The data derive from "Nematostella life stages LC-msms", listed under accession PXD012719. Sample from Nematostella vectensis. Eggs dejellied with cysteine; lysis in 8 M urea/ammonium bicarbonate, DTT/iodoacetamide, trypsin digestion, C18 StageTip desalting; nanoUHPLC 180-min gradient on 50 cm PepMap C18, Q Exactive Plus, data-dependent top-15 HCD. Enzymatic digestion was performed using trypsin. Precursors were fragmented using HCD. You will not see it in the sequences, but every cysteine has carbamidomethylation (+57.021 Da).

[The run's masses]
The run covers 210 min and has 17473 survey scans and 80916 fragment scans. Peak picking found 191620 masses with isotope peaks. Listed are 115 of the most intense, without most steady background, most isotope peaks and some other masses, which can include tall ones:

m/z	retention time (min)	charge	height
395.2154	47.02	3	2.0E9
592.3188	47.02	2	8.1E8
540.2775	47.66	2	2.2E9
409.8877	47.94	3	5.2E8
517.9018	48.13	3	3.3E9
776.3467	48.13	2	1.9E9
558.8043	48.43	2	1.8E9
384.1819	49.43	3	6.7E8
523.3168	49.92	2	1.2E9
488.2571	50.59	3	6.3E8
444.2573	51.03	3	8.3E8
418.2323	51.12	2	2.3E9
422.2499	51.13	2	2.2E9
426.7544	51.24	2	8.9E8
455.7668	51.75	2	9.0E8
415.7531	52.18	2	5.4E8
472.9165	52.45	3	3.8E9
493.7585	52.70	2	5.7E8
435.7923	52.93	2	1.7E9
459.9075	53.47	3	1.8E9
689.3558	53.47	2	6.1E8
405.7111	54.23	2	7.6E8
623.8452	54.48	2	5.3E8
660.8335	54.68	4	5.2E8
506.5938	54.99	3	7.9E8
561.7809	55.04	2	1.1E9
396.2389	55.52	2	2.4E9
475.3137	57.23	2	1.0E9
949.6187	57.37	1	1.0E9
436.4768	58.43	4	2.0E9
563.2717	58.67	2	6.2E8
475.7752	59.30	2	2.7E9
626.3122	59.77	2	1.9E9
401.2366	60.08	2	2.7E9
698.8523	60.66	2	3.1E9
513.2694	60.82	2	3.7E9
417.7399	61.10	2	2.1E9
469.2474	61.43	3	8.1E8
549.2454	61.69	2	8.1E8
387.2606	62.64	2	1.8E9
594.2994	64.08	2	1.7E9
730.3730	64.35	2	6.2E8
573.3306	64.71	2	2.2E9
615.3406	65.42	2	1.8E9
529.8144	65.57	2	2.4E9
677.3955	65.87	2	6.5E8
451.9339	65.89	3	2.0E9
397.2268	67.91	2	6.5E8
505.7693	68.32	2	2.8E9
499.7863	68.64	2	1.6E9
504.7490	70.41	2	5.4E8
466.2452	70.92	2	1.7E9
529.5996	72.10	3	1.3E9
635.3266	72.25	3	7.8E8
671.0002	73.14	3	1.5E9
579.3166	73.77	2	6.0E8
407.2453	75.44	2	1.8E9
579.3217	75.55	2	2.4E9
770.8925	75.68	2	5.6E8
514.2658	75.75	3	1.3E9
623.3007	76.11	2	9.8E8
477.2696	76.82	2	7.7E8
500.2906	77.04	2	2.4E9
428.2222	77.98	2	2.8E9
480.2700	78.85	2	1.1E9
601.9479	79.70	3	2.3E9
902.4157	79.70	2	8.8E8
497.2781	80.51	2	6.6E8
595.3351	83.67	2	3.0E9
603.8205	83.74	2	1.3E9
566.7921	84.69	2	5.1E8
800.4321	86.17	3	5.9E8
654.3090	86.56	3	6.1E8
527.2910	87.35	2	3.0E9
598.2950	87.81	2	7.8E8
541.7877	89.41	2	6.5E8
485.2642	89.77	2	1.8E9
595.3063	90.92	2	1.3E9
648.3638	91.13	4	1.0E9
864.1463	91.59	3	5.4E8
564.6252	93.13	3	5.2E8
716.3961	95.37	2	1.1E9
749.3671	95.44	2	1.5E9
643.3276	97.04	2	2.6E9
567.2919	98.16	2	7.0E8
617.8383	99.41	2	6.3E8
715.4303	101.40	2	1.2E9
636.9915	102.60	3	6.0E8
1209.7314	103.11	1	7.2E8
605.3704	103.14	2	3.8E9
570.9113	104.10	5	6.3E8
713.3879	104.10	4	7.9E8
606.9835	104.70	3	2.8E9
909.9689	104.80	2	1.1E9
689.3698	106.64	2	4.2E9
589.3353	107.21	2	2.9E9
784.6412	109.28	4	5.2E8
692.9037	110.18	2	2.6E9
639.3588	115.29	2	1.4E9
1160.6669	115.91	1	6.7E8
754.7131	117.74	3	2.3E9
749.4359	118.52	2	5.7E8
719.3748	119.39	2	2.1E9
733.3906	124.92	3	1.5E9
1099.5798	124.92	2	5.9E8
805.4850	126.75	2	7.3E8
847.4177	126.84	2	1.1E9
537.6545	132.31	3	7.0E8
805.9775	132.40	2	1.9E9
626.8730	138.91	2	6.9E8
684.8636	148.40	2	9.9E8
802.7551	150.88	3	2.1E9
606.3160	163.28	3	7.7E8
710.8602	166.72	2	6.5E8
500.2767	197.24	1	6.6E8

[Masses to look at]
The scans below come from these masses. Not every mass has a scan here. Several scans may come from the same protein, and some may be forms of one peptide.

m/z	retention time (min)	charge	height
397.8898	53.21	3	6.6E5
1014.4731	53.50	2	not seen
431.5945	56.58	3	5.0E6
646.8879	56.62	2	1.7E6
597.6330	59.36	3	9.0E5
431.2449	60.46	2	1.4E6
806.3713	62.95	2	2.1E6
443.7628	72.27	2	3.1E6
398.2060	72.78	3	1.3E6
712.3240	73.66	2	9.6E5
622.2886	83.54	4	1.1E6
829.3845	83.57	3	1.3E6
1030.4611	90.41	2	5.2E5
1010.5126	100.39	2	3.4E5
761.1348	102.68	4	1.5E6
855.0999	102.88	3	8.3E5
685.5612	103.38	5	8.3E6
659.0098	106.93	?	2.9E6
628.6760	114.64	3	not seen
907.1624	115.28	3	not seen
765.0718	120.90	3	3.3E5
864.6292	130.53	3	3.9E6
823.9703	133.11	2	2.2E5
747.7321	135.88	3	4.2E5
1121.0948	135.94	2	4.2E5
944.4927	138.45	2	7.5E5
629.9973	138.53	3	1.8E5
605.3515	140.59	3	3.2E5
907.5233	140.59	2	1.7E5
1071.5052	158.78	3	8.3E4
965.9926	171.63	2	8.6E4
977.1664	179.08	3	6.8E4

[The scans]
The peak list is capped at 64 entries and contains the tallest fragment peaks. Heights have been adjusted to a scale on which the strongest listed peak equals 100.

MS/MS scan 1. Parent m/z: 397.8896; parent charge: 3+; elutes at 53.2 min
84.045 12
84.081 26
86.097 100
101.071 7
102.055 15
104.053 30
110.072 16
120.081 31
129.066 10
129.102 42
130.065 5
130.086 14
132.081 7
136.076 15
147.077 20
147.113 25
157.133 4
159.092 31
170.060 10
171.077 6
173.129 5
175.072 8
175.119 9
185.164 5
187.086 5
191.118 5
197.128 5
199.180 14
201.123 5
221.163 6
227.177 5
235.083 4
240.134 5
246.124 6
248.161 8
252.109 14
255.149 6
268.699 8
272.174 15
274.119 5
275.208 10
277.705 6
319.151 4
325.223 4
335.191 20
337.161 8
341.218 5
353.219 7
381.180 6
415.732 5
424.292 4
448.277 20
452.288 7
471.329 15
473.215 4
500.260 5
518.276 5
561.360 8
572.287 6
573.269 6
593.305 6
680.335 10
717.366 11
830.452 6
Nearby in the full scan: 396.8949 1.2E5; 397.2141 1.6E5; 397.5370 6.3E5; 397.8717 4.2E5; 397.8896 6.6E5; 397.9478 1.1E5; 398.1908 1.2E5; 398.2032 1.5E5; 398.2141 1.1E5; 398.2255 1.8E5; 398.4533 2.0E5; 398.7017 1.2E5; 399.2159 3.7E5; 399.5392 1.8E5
Assignments:
* 84.05 = immonium Q-NH3
* 84.08 = immonium K-NH3
* 101.07 = a1
* 104.05 = immonium M
* 120.08 = immonium F
* 129.10 = y1-H2O
* 130.09 = y1-NH3
* 147.11 = y1
* 275.21 = y2
* 471.33 = y4
* 473.22 = b4-H2O
* 572.29 = b5-H2O
* 573.27 = b5-NH3
Ranking:
1. QTFNVMPVKK: moderate, 75%

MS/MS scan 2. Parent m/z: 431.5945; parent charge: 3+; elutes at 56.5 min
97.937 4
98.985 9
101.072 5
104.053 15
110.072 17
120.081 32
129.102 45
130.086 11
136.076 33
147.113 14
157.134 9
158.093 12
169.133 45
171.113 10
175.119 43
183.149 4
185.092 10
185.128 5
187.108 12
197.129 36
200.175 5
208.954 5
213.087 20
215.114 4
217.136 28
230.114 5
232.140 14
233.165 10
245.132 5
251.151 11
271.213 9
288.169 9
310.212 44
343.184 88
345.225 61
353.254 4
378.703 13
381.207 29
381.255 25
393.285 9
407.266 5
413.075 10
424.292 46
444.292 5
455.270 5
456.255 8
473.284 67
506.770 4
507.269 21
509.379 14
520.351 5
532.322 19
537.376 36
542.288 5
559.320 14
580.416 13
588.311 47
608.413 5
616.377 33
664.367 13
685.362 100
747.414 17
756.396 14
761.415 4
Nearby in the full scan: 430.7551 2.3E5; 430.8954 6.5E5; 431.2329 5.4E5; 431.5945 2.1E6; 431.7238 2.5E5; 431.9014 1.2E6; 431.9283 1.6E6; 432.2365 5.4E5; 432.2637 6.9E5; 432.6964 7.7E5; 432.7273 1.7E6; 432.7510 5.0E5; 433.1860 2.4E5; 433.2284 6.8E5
Assignments:
* 101.07 = immonium Q
* 157.13 = int(IA-CO)
* 158.09 = y1-NH3
* 169.13 = int(VP-CO)
* 171.11 = int(GL)
* 175.12 = y1
* 185.09 = int(PD-CO)
* 185.13 = int(IA)
* 197.13 = int(VP)
* 200.18 = a2
* 213.09 = int(PD)
* 310.21 = int(PVI)
* 343.18 = y6++
* 345.23 = y3
* 378.70 = y7++
* 407.27 = b4-NH3
* 424.29 = b4
* 455.27 = y4-H2O
* 456.26 = y4-NH3
* 473.28 = y4
* 509.38 = a5
* 520.35 = b5-NH3
* 537.38 = b5
* 580.42 = a6
* 588.31 = y5
* 608.41 = b6
* 685.36 = y6
* 756.40 = y7
Ranking:
1. KVPVIAPDQGLR: very high, 99%

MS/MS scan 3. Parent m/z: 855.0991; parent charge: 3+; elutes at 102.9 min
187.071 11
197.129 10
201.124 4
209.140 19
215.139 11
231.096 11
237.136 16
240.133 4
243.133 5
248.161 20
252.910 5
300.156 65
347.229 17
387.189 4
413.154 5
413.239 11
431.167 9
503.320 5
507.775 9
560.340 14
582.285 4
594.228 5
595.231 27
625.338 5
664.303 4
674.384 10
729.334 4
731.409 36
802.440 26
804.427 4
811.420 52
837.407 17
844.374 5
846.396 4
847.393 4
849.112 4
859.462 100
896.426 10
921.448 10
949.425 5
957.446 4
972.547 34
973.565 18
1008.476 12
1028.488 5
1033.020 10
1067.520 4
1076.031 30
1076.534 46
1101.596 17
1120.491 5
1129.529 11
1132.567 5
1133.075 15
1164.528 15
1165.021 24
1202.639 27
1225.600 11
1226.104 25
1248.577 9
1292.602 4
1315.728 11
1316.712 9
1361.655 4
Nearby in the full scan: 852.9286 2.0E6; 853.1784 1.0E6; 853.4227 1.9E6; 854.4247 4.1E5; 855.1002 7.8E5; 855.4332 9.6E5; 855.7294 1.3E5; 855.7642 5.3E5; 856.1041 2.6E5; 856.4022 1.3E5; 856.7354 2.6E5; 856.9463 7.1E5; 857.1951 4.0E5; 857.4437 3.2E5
Assignments:
* 187.07 = int(GE)
* 201.12 = int(LS)
* 215.14 = y4-NH3++
* 231.10 = int(TE)
* 243.13 = int(EL)
* 248.16 = y2
* 300.16 = b3
* 347.23 = y3
* 387.19 = int(GELS)
* 413.24 = b4
* 503.32 = y5
* 560.34 = y6
* 674.38 = y7
* 729.33 = b7
* 731.41 = y8
* 802.44 = y9
* 844.37 = b8
* 859.46 = y10
* 972.55 = y11
* 1067.52 = y21-NH3++
* 1076.03 = y21++
* 1076.53 = y21++ isotope
* 1101.60 = y12
* 1120.49 = b10
* 1132.57 = y22++
* 1202.64 = y13
* 1225.60 = y24++
* 1226.10 = y24++ isotope
* 1248.58 = b11
* 1315.73 = y14
* 1361.66 = b12
Ranking:
1. IGELSNDDFEKITELGAGNGGVVTK: very high, 99%

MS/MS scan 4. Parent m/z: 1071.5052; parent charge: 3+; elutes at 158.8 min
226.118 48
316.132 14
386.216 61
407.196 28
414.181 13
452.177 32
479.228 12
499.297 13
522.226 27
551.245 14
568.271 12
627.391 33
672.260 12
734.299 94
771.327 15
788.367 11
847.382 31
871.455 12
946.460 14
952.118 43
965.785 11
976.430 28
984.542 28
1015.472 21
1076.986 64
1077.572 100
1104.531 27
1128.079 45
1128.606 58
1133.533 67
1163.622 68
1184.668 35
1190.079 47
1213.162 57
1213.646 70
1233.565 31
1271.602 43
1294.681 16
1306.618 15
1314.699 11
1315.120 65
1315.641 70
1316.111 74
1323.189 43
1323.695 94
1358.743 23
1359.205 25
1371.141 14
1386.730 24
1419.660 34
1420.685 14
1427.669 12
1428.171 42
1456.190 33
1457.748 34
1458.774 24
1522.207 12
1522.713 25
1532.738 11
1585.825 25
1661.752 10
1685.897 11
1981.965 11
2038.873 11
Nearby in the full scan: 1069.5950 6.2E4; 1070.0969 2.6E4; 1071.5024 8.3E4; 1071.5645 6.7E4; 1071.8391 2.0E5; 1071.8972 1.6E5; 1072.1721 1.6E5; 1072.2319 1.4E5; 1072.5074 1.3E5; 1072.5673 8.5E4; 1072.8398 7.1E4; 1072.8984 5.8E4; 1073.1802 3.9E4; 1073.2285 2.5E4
Assignments:
* 407.20 = y3
* 414.18 = int(MGPQ)
* 522.23 = y4
* 734.30 = y6
* 847.38 = y7
* 976.43 = y8
* 1076.99 = y17++
* 1104.53 = y9
* 1133.53 = y18++
* 1190.08 = y19++
* 1233.57 = y10
* 1271.60 = y20++
* 1306.62 = y21-NH3++
* 1315.12 = y21++
* 1419.66 = y11
* 1427.67 = y23++
* 1456.19 = y24++
* 1532.74 = y12
* 1661.75 = y13
Ranking:
1. AVMGPQSYLLNTFEELWEKELPDDMEK: high, 90%

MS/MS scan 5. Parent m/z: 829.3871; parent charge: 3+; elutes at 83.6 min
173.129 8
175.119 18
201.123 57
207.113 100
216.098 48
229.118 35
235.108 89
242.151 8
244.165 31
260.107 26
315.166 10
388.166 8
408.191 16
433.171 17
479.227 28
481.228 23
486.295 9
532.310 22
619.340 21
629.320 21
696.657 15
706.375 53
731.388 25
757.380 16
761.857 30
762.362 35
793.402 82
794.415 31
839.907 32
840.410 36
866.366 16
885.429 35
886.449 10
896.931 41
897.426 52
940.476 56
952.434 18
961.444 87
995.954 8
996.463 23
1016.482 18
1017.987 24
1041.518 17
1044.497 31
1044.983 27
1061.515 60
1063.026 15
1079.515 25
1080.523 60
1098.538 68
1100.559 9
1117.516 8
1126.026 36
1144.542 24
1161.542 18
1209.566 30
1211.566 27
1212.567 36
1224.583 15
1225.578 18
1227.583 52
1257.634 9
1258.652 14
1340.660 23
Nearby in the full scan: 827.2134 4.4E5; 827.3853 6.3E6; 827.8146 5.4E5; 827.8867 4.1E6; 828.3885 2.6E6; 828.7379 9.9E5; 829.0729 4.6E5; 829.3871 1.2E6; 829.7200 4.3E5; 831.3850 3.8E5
Assignments:
* 175.12 = y1
* 207.11 = a2
* 235.11 = b2
* 433.17 = b4-H2O
* 731.39 = y6
* 761.86 = y12++
* 762.36 = y12++ isotope
* 839.91 = y14++
* 840.41 = y14++ isotope
* 896.93 = y15++
* 897.43 = y15++ isotope
* 952.43 = y16-H2O++
* 961.44 = y16++
* 1017.99 = y17++
* 1061.52 = y18++
* 1117.52 = y19-NH3++
* 1126.03 = y19++
* 1161.54 = y20++
Ranking:
1. YAESIENGVWTNQFDNTANRR picked at isotope +1: very high, 99%

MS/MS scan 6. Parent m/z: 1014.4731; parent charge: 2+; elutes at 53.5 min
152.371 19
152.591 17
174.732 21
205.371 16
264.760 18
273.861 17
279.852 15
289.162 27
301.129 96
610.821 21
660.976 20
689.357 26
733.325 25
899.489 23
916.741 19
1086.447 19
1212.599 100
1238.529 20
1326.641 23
Assignments: none
Ranking: no confident match

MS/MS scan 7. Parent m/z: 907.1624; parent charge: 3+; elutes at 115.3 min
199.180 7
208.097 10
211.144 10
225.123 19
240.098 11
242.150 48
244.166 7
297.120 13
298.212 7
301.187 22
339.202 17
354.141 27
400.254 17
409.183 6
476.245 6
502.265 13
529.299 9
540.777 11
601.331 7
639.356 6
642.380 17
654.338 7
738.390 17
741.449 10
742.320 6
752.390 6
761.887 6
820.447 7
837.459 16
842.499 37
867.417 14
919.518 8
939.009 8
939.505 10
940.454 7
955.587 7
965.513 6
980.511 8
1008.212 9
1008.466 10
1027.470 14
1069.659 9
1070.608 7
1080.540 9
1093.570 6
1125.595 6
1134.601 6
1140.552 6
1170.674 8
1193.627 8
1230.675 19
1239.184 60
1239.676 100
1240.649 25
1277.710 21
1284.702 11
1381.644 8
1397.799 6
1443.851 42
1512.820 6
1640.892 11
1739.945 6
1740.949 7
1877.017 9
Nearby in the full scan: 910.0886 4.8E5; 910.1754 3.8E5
Assignments:
* 211.14 = int(PL)
* 225.12 = b2-NH3
* 242.15 = b2
* 244.17 = y2
* 301.19 = y3
* 339.20 = b3
* 400.25 = y4
* 529.30 = y5
* 642.38 = y6
* 741.45 = y7
* 842.50 = y8
* 939.01 = y17++
* 939.51 = b16++
* 955.59 = y9
* 980.51 = b8
* 1125.60 = y20-H2O++
* 1134.60 = y20++
* 1170.67 = y11
* 1230.68 = y22-H2O++
* 1239.68 = y22++
* 1284.70 = y12
* 1397.80 = y13
* 1512.82 = y14
* 1640.89 = y15
* 1739.95 = y16
* 1740.95 = y16 isotope
* 1877.02 = y17
Ranking:
1. IQPLQ(+0.98)YVHVQDLNTNITVLEVGPK: high, 90%

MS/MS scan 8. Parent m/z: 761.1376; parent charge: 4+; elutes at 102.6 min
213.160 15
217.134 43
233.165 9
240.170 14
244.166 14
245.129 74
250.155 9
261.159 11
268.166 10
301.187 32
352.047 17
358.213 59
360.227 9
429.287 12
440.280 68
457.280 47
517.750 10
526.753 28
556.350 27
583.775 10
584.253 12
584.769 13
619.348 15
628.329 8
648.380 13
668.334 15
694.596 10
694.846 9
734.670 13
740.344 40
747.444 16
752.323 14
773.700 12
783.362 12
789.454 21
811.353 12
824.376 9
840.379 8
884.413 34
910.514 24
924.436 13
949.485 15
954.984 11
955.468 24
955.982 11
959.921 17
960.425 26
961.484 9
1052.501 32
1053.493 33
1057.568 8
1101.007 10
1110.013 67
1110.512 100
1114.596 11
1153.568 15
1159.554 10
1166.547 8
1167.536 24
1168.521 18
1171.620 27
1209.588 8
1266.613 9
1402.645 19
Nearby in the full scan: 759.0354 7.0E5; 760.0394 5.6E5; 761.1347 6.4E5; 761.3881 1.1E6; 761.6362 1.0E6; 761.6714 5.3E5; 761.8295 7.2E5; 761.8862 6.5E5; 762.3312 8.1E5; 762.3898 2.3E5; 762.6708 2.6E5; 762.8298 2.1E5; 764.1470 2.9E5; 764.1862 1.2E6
Assignments:
* 240.17 = a3
* 250.16 = b3-H2O
* 268.17 = b3
* 301.19 = y3
* 358.21 = int(LPF)
* 360.23 = int(FIV)
* 457.28 = int(PFIV)
* 517.75 = y10-H2O++
* 526.75 = y10++
* 556.35 = int(PFIVV)
* 583.78 = y11++
* 668.33 = y6
* 740.34 = y20+++
* 783.36 = y7
* 884.41 = y8
* 1052.50 = y10
* 1101.01 = y20-H2O++
* 1110.01 = y20++
* 1110.51 = y20++ isotope
* 1159.55 = y21++
* 1166.55 = y11
Ranking:
1. GPLPFIVVPPGHYCVIENPATDTHEPGK: high, 90%

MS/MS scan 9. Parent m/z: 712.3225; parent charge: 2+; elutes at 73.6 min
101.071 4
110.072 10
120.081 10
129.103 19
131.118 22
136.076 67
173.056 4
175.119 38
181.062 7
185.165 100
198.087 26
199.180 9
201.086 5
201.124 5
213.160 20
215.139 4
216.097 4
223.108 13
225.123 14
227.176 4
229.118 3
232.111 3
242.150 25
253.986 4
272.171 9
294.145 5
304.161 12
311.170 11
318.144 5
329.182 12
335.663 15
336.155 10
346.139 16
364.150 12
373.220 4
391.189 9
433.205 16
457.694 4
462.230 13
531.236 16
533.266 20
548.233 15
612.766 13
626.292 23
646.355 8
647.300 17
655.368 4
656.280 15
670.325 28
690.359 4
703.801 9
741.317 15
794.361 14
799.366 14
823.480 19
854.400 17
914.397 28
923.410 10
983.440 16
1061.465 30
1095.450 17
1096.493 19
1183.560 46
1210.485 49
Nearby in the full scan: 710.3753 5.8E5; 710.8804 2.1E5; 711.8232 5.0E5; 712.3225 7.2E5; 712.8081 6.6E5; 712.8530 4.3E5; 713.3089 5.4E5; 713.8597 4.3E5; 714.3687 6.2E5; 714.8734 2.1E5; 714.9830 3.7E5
Assignments:
* 120.08 = immonium F
* 175.12 = y1
* 185.17 = a2
* 213.16 = b2
* 304.16 = y2
* 433.21 = y3
* 548.23 = y4
* 647.30 = y5
* 794.36 = y6
* 923.41 = y7
* 1095.45 = y9
* 1210.49 = y10
Ranking:
1. VIDGDEFVDEER picked at isotope +1: very high, 99%

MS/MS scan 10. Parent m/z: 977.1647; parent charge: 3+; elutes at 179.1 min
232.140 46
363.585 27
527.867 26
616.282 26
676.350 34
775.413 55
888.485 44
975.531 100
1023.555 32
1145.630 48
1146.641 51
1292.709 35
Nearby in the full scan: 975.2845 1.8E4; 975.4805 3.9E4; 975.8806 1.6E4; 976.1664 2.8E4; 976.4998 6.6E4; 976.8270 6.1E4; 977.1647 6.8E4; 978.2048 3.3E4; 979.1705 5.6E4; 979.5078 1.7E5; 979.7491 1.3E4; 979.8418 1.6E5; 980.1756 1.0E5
Assignments:
* 232.14 = y2
* 676.35 = y6
* 775.41 = y7
* 888.49 = y8
* 975.53 = y9
* 1145.63 = y11
* 1146.64 = y11 isotope
* 1292.71 = y12
Ranking:
1. LQGNQYTIQSDIWSFGLSLVEMAIGR picked at isotope +3: moderate, 75%
2. LQGN(+0.98)QYTIQSDIWSFGLSLVEMAIGR picked at isotope +2: very low, 10%
Deamidation and a 13C precursor both add about 1 Da.

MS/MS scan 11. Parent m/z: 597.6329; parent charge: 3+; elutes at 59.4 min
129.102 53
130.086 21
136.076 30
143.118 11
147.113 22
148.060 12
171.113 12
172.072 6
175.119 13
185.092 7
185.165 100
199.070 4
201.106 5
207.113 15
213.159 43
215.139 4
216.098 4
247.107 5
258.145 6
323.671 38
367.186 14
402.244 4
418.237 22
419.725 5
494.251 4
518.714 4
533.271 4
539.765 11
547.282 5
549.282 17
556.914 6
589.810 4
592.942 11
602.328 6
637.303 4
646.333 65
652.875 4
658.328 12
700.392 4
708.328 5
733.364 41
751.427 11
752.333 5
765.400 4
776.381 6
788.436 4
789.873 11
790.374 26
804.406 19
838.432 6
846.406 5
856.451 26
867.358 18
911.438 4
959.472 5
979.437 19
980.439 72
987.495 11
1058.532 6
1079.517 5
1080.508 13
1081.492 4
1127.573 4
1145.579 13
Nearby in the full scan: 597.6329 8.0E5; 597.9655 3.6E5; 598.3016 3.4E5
Assignments:
* 175.12 = y1
* 185.09 = int(PS)
* 185.17 = a2
* 213.16 = b2
* 323.67 = y6++
* 367.19 = y7++
* 418.24 = y4
* 419.73 = b8-H2O++
* 494.25 = b9++
* 549.28 = y5
* 646.33 = y6
* 733.36 = y7
* 789.87 = y15++
* 804.41 = y8
* 838.43 = b8-H2O
* 846.41 = y16++
* 856.45 = b8
* 987.50 = b9
* 1058.53 = b10
* 1145.58 = b11
Ranking:
1. VLSREPSSMASPMSVGR: very high, 99%

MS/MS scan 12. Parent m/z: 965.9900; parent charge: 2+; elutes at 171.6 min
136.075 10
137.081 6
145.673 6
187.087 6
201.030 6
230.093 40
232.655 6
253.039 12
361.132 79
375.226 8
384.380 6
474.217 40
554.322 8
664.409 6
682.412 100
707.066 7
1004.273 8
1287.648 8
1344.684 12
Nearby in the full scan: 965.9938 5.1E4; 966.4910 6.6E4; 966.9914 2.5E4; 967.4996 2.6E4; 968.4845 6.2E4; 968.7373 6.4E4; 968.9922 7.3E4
Assignments:
* 136.08 = immonium Y
* 230.09 = b1
* 361.13 = b2
* 375.23 = y3
* 474.22 = b3
* 682.41 = y6
* 1344.68 = y12
Ranking:
1. (+43.01)-WMILGPMDYVPPIEVK: low, 40%

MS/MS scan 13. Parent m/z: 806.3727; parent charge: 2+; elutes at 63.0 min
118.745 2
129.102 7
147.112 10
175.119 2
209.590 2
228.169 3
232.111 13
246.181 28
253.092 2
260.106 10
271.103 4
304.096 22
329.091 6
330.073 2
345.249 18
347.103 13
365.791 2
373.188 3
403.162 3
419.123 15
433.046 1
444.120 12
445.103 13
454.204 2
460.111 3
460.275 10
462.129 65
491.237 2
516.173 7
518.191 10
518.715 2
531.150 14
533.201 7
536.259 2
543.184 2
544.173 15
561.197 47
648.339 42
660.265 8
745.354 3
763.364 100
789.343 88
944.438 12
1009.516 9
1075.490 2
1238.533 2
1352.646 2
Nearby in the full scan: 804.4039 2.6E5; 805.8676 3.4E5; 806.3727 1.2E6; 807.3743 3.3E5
Assignments:
* 129.10 = y1-H2O
* 147.11 = y1
* 232.11 = a2
* 260.11 = b2
* 373.19 = b3
* 491.24 = y4
* 536.26 = b4
* 944.44 = y8
* 1075.49 = y9
* 1238.53 = y10
Ranking:
1. CVIYMPNNQSQEK picked at isotope +1: moderate, 75%

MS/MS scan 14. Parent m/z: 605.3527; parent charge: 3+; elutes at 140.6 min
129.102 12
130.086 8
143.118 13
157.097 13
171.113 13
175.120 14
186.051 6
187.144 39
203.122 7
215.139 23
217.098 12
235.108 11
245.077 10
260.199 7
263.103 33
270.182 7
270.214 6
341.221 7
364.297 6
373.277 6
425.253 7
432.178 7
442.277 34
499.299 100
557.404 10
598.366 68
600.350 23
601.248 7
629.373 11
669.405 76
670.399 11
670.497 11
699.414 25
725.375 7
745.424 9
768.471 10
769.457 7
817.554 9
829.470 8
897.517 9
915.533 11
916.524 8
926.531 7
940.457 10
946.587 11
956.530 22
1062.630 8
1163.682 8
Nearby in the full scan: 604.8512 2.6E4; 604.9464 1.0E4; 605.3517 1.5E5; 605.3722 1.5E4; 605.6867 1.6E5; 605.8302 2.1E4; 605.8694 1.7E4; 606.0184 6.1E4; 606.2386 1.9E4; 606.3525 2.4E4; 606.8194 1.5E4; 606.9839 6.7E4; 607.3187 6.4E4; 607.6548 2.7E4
Assignments:
* 129.10 = int(VG-CO)
* 143.12 = int(LG-CO)
* 157.10 = int(VG)
* 171.11 = int(LG)
* 175.12 = y1
* 187.14 = a2
* 215.14 = b2
* 270.18 = int(VAV)
* 425.25 = y4-NH3
* 442.28 = y4
* 499.30 = y5
* 598.37 = y6
* 669.41 = y7
* 745.42 = b7
* 768.47 = y8
* 897.52 = b9-H2O
* 915.53 = b9
* 956.53 = y10
Ranking:
1. TIQAFALLGMVAVGPAVR: very high, 99%

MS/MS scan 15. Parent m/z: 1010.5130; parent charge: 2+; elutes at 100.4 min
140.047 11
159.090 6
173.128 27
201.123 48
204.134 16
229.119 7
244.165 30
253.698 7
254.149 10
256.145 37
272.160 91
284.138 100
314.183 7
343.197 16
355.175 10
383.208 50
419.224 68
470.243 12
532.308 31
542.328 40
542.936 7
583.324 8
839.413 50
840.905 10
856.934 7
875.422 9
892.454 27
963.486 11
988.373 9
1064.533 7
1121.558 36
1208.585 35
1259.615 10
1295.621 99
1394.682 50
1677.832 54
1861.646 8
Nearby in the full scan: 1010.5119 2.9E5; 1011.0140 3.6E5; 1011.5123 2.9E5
Assignments:
* 159.09 = immonium W
* 173.13 = a2
* 201.12 = b2
* 204.13 = y2
* 244.17 = a3
* 254.15 = b3-H2O
* 256.15 = int(PW-CO)
* 272.16 = b3
* 284.14 = int(PW)
* 314.18 = y3-H2O
* 343.20 = b4
* 355.18 = int(APW)
* 383.21 = int(PWV)
* 419.22 = y4
* 532.31 = y5
* 839.41 = y16++
* 875.42 = y8-NH3
* 892.45 = y8
* 963.49 = y9
* 1064.53 = y10
* 1121.56 = y11
* 1208.59 = y12
* 1295.62 = y13
* 1394.68 = y14
* 1677.83 = y16
Ranking:
1. SLAAPWVSSGTASCIISQGK: very high, 99%

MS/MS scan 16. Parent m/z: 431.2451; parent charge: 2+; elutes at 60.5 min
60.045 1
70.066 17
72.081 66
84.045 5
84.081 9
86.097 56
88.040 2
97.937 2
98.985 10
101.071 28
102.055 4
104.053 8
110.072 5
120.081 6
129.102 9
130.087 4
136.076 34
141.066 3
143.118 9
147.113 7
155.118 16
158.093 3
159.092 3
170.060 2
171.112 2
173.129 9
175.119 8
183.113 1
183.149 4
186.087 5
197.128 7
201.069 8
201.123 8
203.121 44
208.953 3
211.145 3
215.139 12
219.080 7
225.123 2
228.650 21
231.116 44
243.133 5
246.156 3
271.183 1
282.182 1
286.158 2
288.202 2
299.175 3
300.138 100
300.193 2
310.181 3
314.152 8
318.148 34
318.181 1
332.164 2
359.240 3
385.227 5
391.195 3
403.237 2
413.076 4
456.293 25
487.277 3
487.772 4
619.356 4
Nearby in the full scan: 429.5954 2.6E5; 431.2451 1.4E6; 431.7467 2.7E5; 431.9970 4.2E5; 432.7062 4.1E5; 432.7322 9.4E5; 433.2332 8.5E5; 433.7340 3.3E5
Assignments:
* 70.07 = immonium P
* 84.05 = immonium E-H2O
* 86.10 = immonium L/I
* 102.06 = a1
* 136.08 = immonium Y
* 158.09 = y1-NH3
* 175.12 = y1
* 215.14 = a2
* 225.12 = b2-H2O
* 228.65 = y4++
* 243.13 = b2
* 246.16 = y2
* 282.18 = int(PIA)
* 310.18 = y5++
* 359.24 = y3
* 456.29 = y4
* 619.36 = y5
Ranking:
1. ELYPIAR: high, 95%

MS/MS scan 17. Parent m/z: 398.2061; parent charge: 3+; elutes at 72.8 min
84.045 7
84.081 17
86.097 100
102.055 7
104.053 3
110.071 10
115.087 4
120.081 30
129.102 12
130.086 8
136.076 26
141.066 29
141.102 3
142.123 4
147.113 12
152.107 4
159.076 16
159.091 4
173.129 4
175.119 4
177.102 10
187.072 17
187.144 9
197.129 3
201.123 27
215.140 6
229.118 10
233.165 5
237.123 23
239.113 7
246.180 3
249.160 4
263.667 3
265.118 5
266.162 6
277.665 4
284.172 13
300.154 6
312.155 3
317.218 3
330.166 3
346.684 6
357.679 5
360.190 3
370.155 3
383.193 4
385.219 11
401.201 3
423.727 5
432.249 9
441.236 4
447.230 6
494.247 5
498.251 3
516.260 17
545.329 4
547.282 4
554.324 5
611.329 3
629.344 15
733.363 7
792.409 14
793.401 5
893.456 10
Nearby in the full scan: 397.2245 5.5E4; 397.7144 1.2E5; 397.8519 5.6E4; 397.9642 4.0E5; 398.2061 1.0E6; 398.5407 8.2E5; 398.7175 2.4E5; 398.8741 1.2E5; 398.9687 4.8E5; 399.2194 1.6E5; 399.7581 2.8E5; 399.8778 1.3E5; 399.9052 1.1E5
Assignments:
* 84.08 = immonium K-NH3
* 86.10 = immonium L/I
* 104.05 = immonium M
* 110.07 = immonium H
* 129.10 = y1-H2O
* 130.09 = y1-NH3
* 136.08 = immonium Y
* 147.11 = y1
* 159.08 = a2
* 187.07 = b2
* 187.14 = int(LT-CO)
* 197.13 = int(LT-H2O)
* 201.12 = int(DL-CO)
* 215.14 = int(LT)
* 229.12 = int(DL)
* 237.12 = int(TY-CO)
* 239.11 = int(TH)
* 265.12 = int(TY)
* 266.16 = y2-H2O
* 284.17 = y2
* 300.15 = b3
* 312.16 = int(DLT-H2O)
* 330.17 = int(DLT)
* 370.16 = int(MTH)
* 383.19 = b4-H2O
* 385.22 = y3
* 401.20 = b4
* 447.23 = y7++
* 498.25 = y4-H2O
* 516.26 = y4
* 611.33 = y5-H2O
* 629.34 = y5
* 792.41 = y6
* 893.46 = y7
Ranking:
1. ADLTYLMTHK: very high, 99%

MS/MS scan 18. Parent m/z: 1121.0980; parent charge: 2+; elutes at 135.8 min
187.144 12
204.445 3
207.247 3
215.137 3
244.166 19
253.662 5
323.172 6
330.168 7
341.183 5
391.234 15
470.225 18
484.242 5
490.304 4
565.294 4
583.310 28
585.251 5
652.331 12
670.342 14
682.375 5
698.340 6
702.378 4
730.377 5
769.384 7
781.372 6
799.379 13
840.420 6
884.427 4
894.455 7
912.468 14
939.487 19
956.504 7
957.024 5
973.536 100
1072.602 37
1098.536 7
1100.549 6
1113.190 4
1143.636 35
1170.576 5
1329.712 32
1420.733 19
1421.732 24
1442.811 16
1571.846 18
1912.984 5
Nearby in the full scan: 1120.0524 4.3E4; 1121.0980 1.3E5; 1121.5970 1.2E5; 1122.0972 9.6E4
Assignments:
* 187.14 = a2
* 215.14 = b2
* 244.17 = y2
* 330.17 = b3
* 341.18 = int(PGSV)
* 391.23 = y3
* 470.23 = int(PGSVE)
* 484.24 = b5
* 490.30 = y4
* 583.31 = int(PGSVEL)
* 652.33 = b7-H2O
* 670.34 = b7
* 781.37 = b8-H2O
* 799.38 = b8
* 894.46 = b9-H2O
* 912.47 = b9
* 956.50 = y18++
* 973.54 = y9
* 1072.60 = y10
* 1098.54 = b10
* 1143.64 = y11
* 1329.71 = y12
* 1442.81 = y13
* 1571.85 = y14
Ranking:
1. TIDPGSVELWAVPEGSIVFPK: very high, 99%

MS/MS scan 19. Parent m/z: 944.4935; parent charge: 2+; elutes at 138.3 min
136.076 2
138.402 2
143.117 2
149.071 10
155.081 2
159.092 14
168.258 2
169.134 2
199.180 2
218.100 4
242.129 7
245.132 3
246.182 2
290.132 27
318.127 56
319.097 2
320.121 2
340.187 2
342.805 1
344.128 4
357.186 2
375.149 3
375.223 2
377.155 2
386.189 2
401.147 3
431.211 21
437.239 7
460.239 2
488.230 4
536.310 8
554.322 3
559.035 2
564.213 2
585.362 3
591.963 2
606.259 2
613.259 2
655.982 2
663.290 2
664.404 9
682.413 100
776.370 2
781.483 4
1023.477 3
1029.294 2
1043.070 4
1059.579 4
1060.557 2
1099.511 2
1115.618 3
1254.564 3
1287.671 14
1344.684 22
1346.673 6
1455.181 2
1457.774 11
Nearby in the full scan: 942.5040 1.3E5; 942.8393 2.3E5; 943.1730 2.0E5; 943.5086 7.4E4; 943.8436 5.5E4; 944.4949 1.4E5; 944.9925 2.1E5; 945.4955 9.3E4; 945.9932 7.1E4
Assignments:
* 136.08 = immonium Y
* 155.08 = int(GP)
* 159.09 = immonium W
* 245.13 = int(MI)
* 246.18 = y2
* 290.13 = a2
* 318.13 = b2
* 340.19 = int(PIE)
* 344.13 = int(PMD)
* 375.22 = y3
* 401.15 = int(GPMD)
* 431.21 = b3
* 437.24 = int(PPIE)
* 536.31 = int(PPIEV)
* 585.36 = y5
* 606.26 = int(PMDYV)
* 664.40 = y6-H2O
* 682.41 = y6
* 781.48 = y7
* 1059.58 = y9
* 1287.67 = y11
* 1344.68 = y12
* 1457.77 = y13
Ranking:
1. WMILGPMDYVPPIEVK: very high, 99%

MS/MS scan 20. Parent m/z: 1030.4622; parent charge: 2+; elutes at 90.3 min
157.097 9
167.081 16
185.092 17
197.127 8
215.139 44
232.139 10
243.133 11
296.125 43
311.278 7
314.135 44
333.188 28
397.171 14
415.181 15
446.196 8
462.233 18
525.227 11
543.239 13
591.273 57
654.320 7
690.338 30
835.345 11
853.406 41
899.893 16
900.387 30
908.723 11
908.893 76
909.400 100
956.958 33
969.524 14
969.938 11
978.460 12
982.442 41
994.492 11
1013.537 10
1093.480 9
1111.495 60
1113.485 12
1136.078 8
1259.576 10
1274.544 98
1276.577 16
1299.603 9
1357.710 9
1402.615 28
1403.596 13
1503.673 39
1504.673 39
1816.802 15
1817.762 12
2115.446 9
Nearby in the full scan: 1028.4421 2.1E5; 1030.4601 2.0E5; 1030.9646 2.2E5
Assignments:
* 157.10 = int(PS-CO)
* 167.08 = int(PS-H2O)
* 185.09 = int(PS)
* 215.14 = a2
* 232.14 = y2
* 243.13 = b2
* 296.13 = int(PSE-H2O)
* 314.14 = int(PSE)
* 333.19 = y3
* 415.18 = int(PSET)
* 462.23 = y4
* 543.24 = int(PSETQ)
* 591.27 = y5
* 690.34 = y6
* 853.41 = y7
* 899.89 = y15-H2O++
* 900.39 = y15-NH3++
* 908.89 = y15++
* 909.40 = y15++ isotope
* 982.44 = y8
* 1093.48 = y9-H2O
* 1111.50 = y9
* 1274.54 = y10
* 1402.62 = y11
* 1503.67 = y12
* 1504.67 = y12 isotope
* 1816.80 = y15
Ranking:
1. EIPSETQYEEYVEETGR picked at isotope +1: very high, 99%

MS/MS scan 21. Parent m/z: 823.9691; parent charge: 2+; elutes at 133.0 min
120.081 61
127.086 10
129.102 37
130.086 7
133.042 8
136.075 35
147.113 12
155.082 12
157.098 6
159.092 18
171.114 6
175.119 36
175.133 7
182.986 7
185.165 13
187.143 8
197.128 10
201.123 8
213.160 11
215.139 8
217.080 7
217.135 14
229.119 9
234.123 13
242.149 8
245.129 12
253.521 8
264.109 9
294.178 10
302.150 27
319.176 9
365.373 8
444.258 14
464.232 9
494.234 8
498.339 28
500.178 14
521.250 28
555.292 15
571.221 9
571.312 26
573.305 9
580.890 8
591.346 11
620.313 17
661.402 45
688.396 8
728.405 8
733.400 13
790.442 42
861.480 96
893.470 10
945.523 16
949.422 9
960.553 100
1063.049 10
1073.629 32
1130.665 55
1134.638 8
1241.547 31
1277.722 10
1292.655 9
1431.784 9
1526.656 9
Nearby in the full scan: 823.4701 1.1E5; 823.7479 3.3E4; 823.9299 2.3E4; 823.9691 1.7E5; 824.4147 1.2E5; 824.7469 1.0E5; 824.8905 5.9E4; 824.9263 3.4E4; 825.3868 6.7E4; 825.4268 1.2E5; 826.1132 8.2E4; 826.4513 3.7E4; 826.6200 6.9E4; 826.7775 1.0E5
Assignments:
* 120.08 = immonium F
* 127.09 = int(GP-CO)
* 136.08 = immonium Y
* 155.08 = int(GP)
* 171.11 = int(GL)
* 175.12 = y1
* 185.17 = int(LV-CO)
* 187.14 = a2
* 197.13 = b2-H2O
* 213.16 = int(LV)
* 215.14 = b2
* 217.14 = int(PF-CO)
* 245.13 = int(PF)
* 302.15 = int(GPF)
* 498.34 = y4
* 555.29 = b6-H2O
* 573.31 = b6
* 661.40 = y5
* 790.44 = y6
* 861.48 = y7
* 960.55 = y8
* 1073.63 = y9
* 1130.67 = y10
* 1277.72 = y11
* 1431.78 = y13
Ranking:
1. LTGPFGLVAEYPLLR picked at isotope +1: very high, 99%

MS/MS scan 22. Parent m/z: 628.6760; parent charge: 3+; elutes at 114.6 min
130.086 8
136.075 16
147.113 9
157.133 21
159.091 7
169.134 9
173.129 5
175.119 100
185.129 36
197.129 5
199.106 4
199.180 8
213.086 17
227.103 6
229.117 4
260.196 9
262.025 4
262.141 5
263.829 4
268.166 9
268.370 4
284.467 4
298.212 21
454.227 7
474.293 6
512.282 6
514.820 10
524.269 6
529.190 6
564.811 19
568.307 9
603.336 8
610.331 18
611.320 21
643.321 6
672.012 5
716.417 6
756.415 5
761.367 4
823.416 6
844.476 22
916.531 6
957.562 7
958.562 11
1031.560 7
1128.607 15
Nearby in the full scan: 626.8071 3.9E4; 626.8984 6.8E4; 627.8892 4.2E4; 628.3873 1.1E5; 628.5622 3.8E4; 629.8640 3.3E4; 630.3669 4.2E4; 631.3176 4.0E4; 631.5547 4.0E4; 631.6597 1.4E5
Assignments:
* 130.09 = y1-NH3
* 147.11 = y1
* 159.09 = immonium W
* 262.14 = y2
* 454.23 = int(QIPD)
* 474.29 = y4
* 564.81 = y10++
* 603.34 = y5
* 643.32 = b5
* 716.42 = y6
* 916.53 = y8
* 1031.56 = y9
* 1128.61 = y10
Ranking:
1. WKEAQIPDSILEIVDK: very high, 99%

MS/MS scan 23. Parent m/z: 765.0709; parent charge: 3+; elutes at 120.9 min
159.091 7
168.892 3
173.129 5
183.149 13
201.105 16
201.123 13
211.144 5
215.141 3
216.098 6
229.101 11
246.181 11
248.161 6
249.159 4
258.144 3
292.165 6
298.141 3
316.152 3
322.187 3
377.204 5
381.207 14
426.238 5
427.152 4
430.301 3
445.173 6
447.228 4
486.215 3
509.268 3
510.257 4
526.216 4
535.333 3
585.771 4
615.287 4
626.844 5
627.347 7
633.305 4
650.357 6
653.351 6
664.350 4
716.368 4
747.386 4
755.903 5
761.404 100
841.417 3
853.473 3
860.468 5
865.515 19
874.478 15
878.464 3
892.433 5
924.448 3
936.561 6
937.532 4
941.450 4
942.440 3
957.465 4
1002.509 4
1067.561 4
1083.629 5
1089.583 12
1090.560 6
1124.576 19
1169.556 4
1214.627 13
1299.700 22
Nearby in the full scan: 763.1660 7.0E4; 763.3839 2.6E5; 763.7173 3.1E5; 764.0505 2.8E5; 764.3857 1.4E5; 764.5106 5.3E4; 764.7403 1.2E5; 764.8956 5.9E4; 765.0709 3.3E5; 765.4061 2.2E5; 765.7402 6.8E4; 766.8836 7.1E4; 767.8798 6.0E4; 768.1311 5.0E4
Assignments:
* 173.13 = int(LS-CO)
* 183.15 = int(PI-CO)
* 201.12 = int(LS)
* 211.14 = int(PI)
* 215.14 = int(IT)
* 216.10 = int(SQ)
* 258.14 = y2-H2O
* 298.14 = b3-H2O
* 316.15 = b3
* 377.20 = y3
* 381.21 = y7++
* 426.24 = int(PISQ)
* 486.22 = b5-H2O
* 650.36 = y12++
* 664.35 = y6
* 761.40 = y7
* 874.48 = y8
* 892.43 = b8
* 1089.58 = y10
* 1090.56 = b10
* 1299.70 = y12
Ranking:
1. SDLSTFQITPISQIPSSLTEK picked at isotope +1: high, 90%

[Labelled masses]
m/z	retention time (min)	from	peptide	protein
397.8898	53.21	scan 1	QTFNVMPVKK (uncertain)	Uncharacterized protein (A7SF37), if the peptide is right
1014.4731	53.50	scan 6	unknown	-
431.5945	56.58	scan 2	KVPVIAPDQGLR	Major vault protein (A7RH80)
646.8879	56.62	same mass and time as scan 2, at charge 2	KVPVIAPDQGLR	Major vault protein (A7RH80)
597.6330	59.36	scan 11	VLSREPSSMASPMSVGR	mitogen-activated protein kinase kinase (A7RSF4)
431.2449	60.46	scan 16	ELYPIAR	Nicotinate phosphoribosyltransferase (A7RQ43)
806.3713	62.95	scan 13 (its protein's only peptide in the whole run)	CVIYMPNNQSQEK picked at isotope +1 (uncertain)	Cysteine synthase 1 (A7SH12), if the peptide is right (rests on one peptide)
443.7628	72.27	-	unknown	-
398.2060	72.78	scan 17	ADLTYLMTHK	mitogen-activated protein kinase kinase (A7RSF4)
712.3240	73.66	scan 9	VIDGDEFVDEER picked at isotope +1	Uncharacterized protein (A7SF37)
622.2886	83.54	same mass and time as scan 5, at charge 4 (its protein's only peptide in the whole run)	YAESIENGVWTNQFDNTANRR picked at isotope +1	Cysteine synthase 1 (A7SH12) (rests on one peptide)
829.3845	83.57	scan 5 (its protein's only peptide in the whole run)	YAESIENGVWTNQFDNTANRR picked at isotope +1	Cysteine synthase 1 (A7SH12) (rests on one peptide)
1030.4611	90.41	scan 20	EIPSETQYEEYVEETGR picked at isotope +1	Uncharacterized protein (A7SF37)
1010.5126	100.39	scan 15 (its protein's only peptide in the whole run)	SLAAPWVSSGTASCIISQGK	ER membrane protein complex subunit 1 (A7RNR6) (rests on one peptide)
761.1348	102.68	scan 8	GPLPFIVVPPGHYCVIENPATDTHEPGK	Major vault protein (A7RH80)
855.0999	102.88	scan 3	IGELSNDDFEKITELGAGNGGVVTK	mitogen-activated protein kinase kinase (A7RSF4)
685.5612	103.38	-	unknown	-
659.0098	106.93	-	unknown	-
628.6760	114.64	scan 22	WKEAQIPDSILEIVDK	Probable ATP-dependent RNA helicase DDX23 (A7RYA5)
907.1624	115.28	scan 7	IQPLQ(+0.98)YVHVQDLNTNITVLEVGPK	Major vault protein (A7RH80)
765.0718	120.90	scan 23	SDLSTFQITPISQIPSSLTEK picked at isotope +1	Uncharacterized protein (A7SF37)
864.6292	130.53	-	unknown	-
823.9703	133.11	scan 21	LTGPFGLVAEYPLLR picked at isotope +1	Vacuolar protein sorting-associated protein 33A (A7RWL2)
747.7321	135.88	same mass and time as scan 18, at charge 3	TIDPGSVELWAVPEGSIVFPK	Nicotinate phosphoribosyltransferase (A7RQ43)
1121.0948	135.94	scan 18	TIDPGSVELWAVPEGSIVFPK	Nicotinate phosphoribosyltransferase (A7RQ43)
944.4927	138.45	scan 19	WMILGPMDYVPPIEVK	Major vault protein (A7RH80)
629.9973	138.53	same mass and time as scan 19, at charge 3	WMILGPMDYVPPIEVK	Major vault protein (A7RH80)
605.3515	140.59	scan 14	TIQAFALLGMVAVGPAVR	Uncharacterized protein (A7RQZ2)
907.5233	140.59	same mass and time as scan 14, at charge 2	TIQAFALLGMVAVGPAVR	Uncharacterized protein (A7RQZ2)
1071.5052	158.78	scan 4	AVMGPQSYLLNTFEELWEKELPDDMEK	Major vault protein (A7RH80)
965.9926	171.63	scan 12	(+43.01)-WMILGPMDYVPPIEVK (only a guess)	Major vault protein (A7RH80), if the peptide is right
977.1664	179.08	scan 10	LQGNQYTIQSDIWSFGLSLVEMAIGR picked at isotope +3 (uncertain)	mitogen-activated protein kinase kinase (A7RSF4), if the peptide is right

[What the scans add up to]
- Scans 2, 4, 7, 8 and 19: 5 peptides of Major vault protein (NEMVEDRAFT_v1g238247, A7RH80). These scans cover residues 7-30, 43-70, 111-122, 370-385 and 413-439 of its 979 residues. Scan 12 may belong here too.
- Scans 3, 11 and 17: 3 peptides of mitogen-activated protein kinase kinase (NEMVEDRAFT_v1g91949, A7RSF4). These scans cover residues 31-55, 245-261 and 321-330 of its 357 residues. Scan 10 may belong here too.
- Scans 9, 20 and 23: 3 peptides of Uncharacterized protein (NEMVEDRAFT_v1g211304, A7SF37). These scans cover residues 509-525, 625-645 and 1224-1235 of its 3258 residues. Scan 1 may belong here too.
- Scans 16 and 18: 2 peptides of Nicotinate phosphoribosyltransferase (NEMVEDRAFT_v1g89511, A7RQ43). These scans cover residues 93-113 and 235-241 of its 546 residues.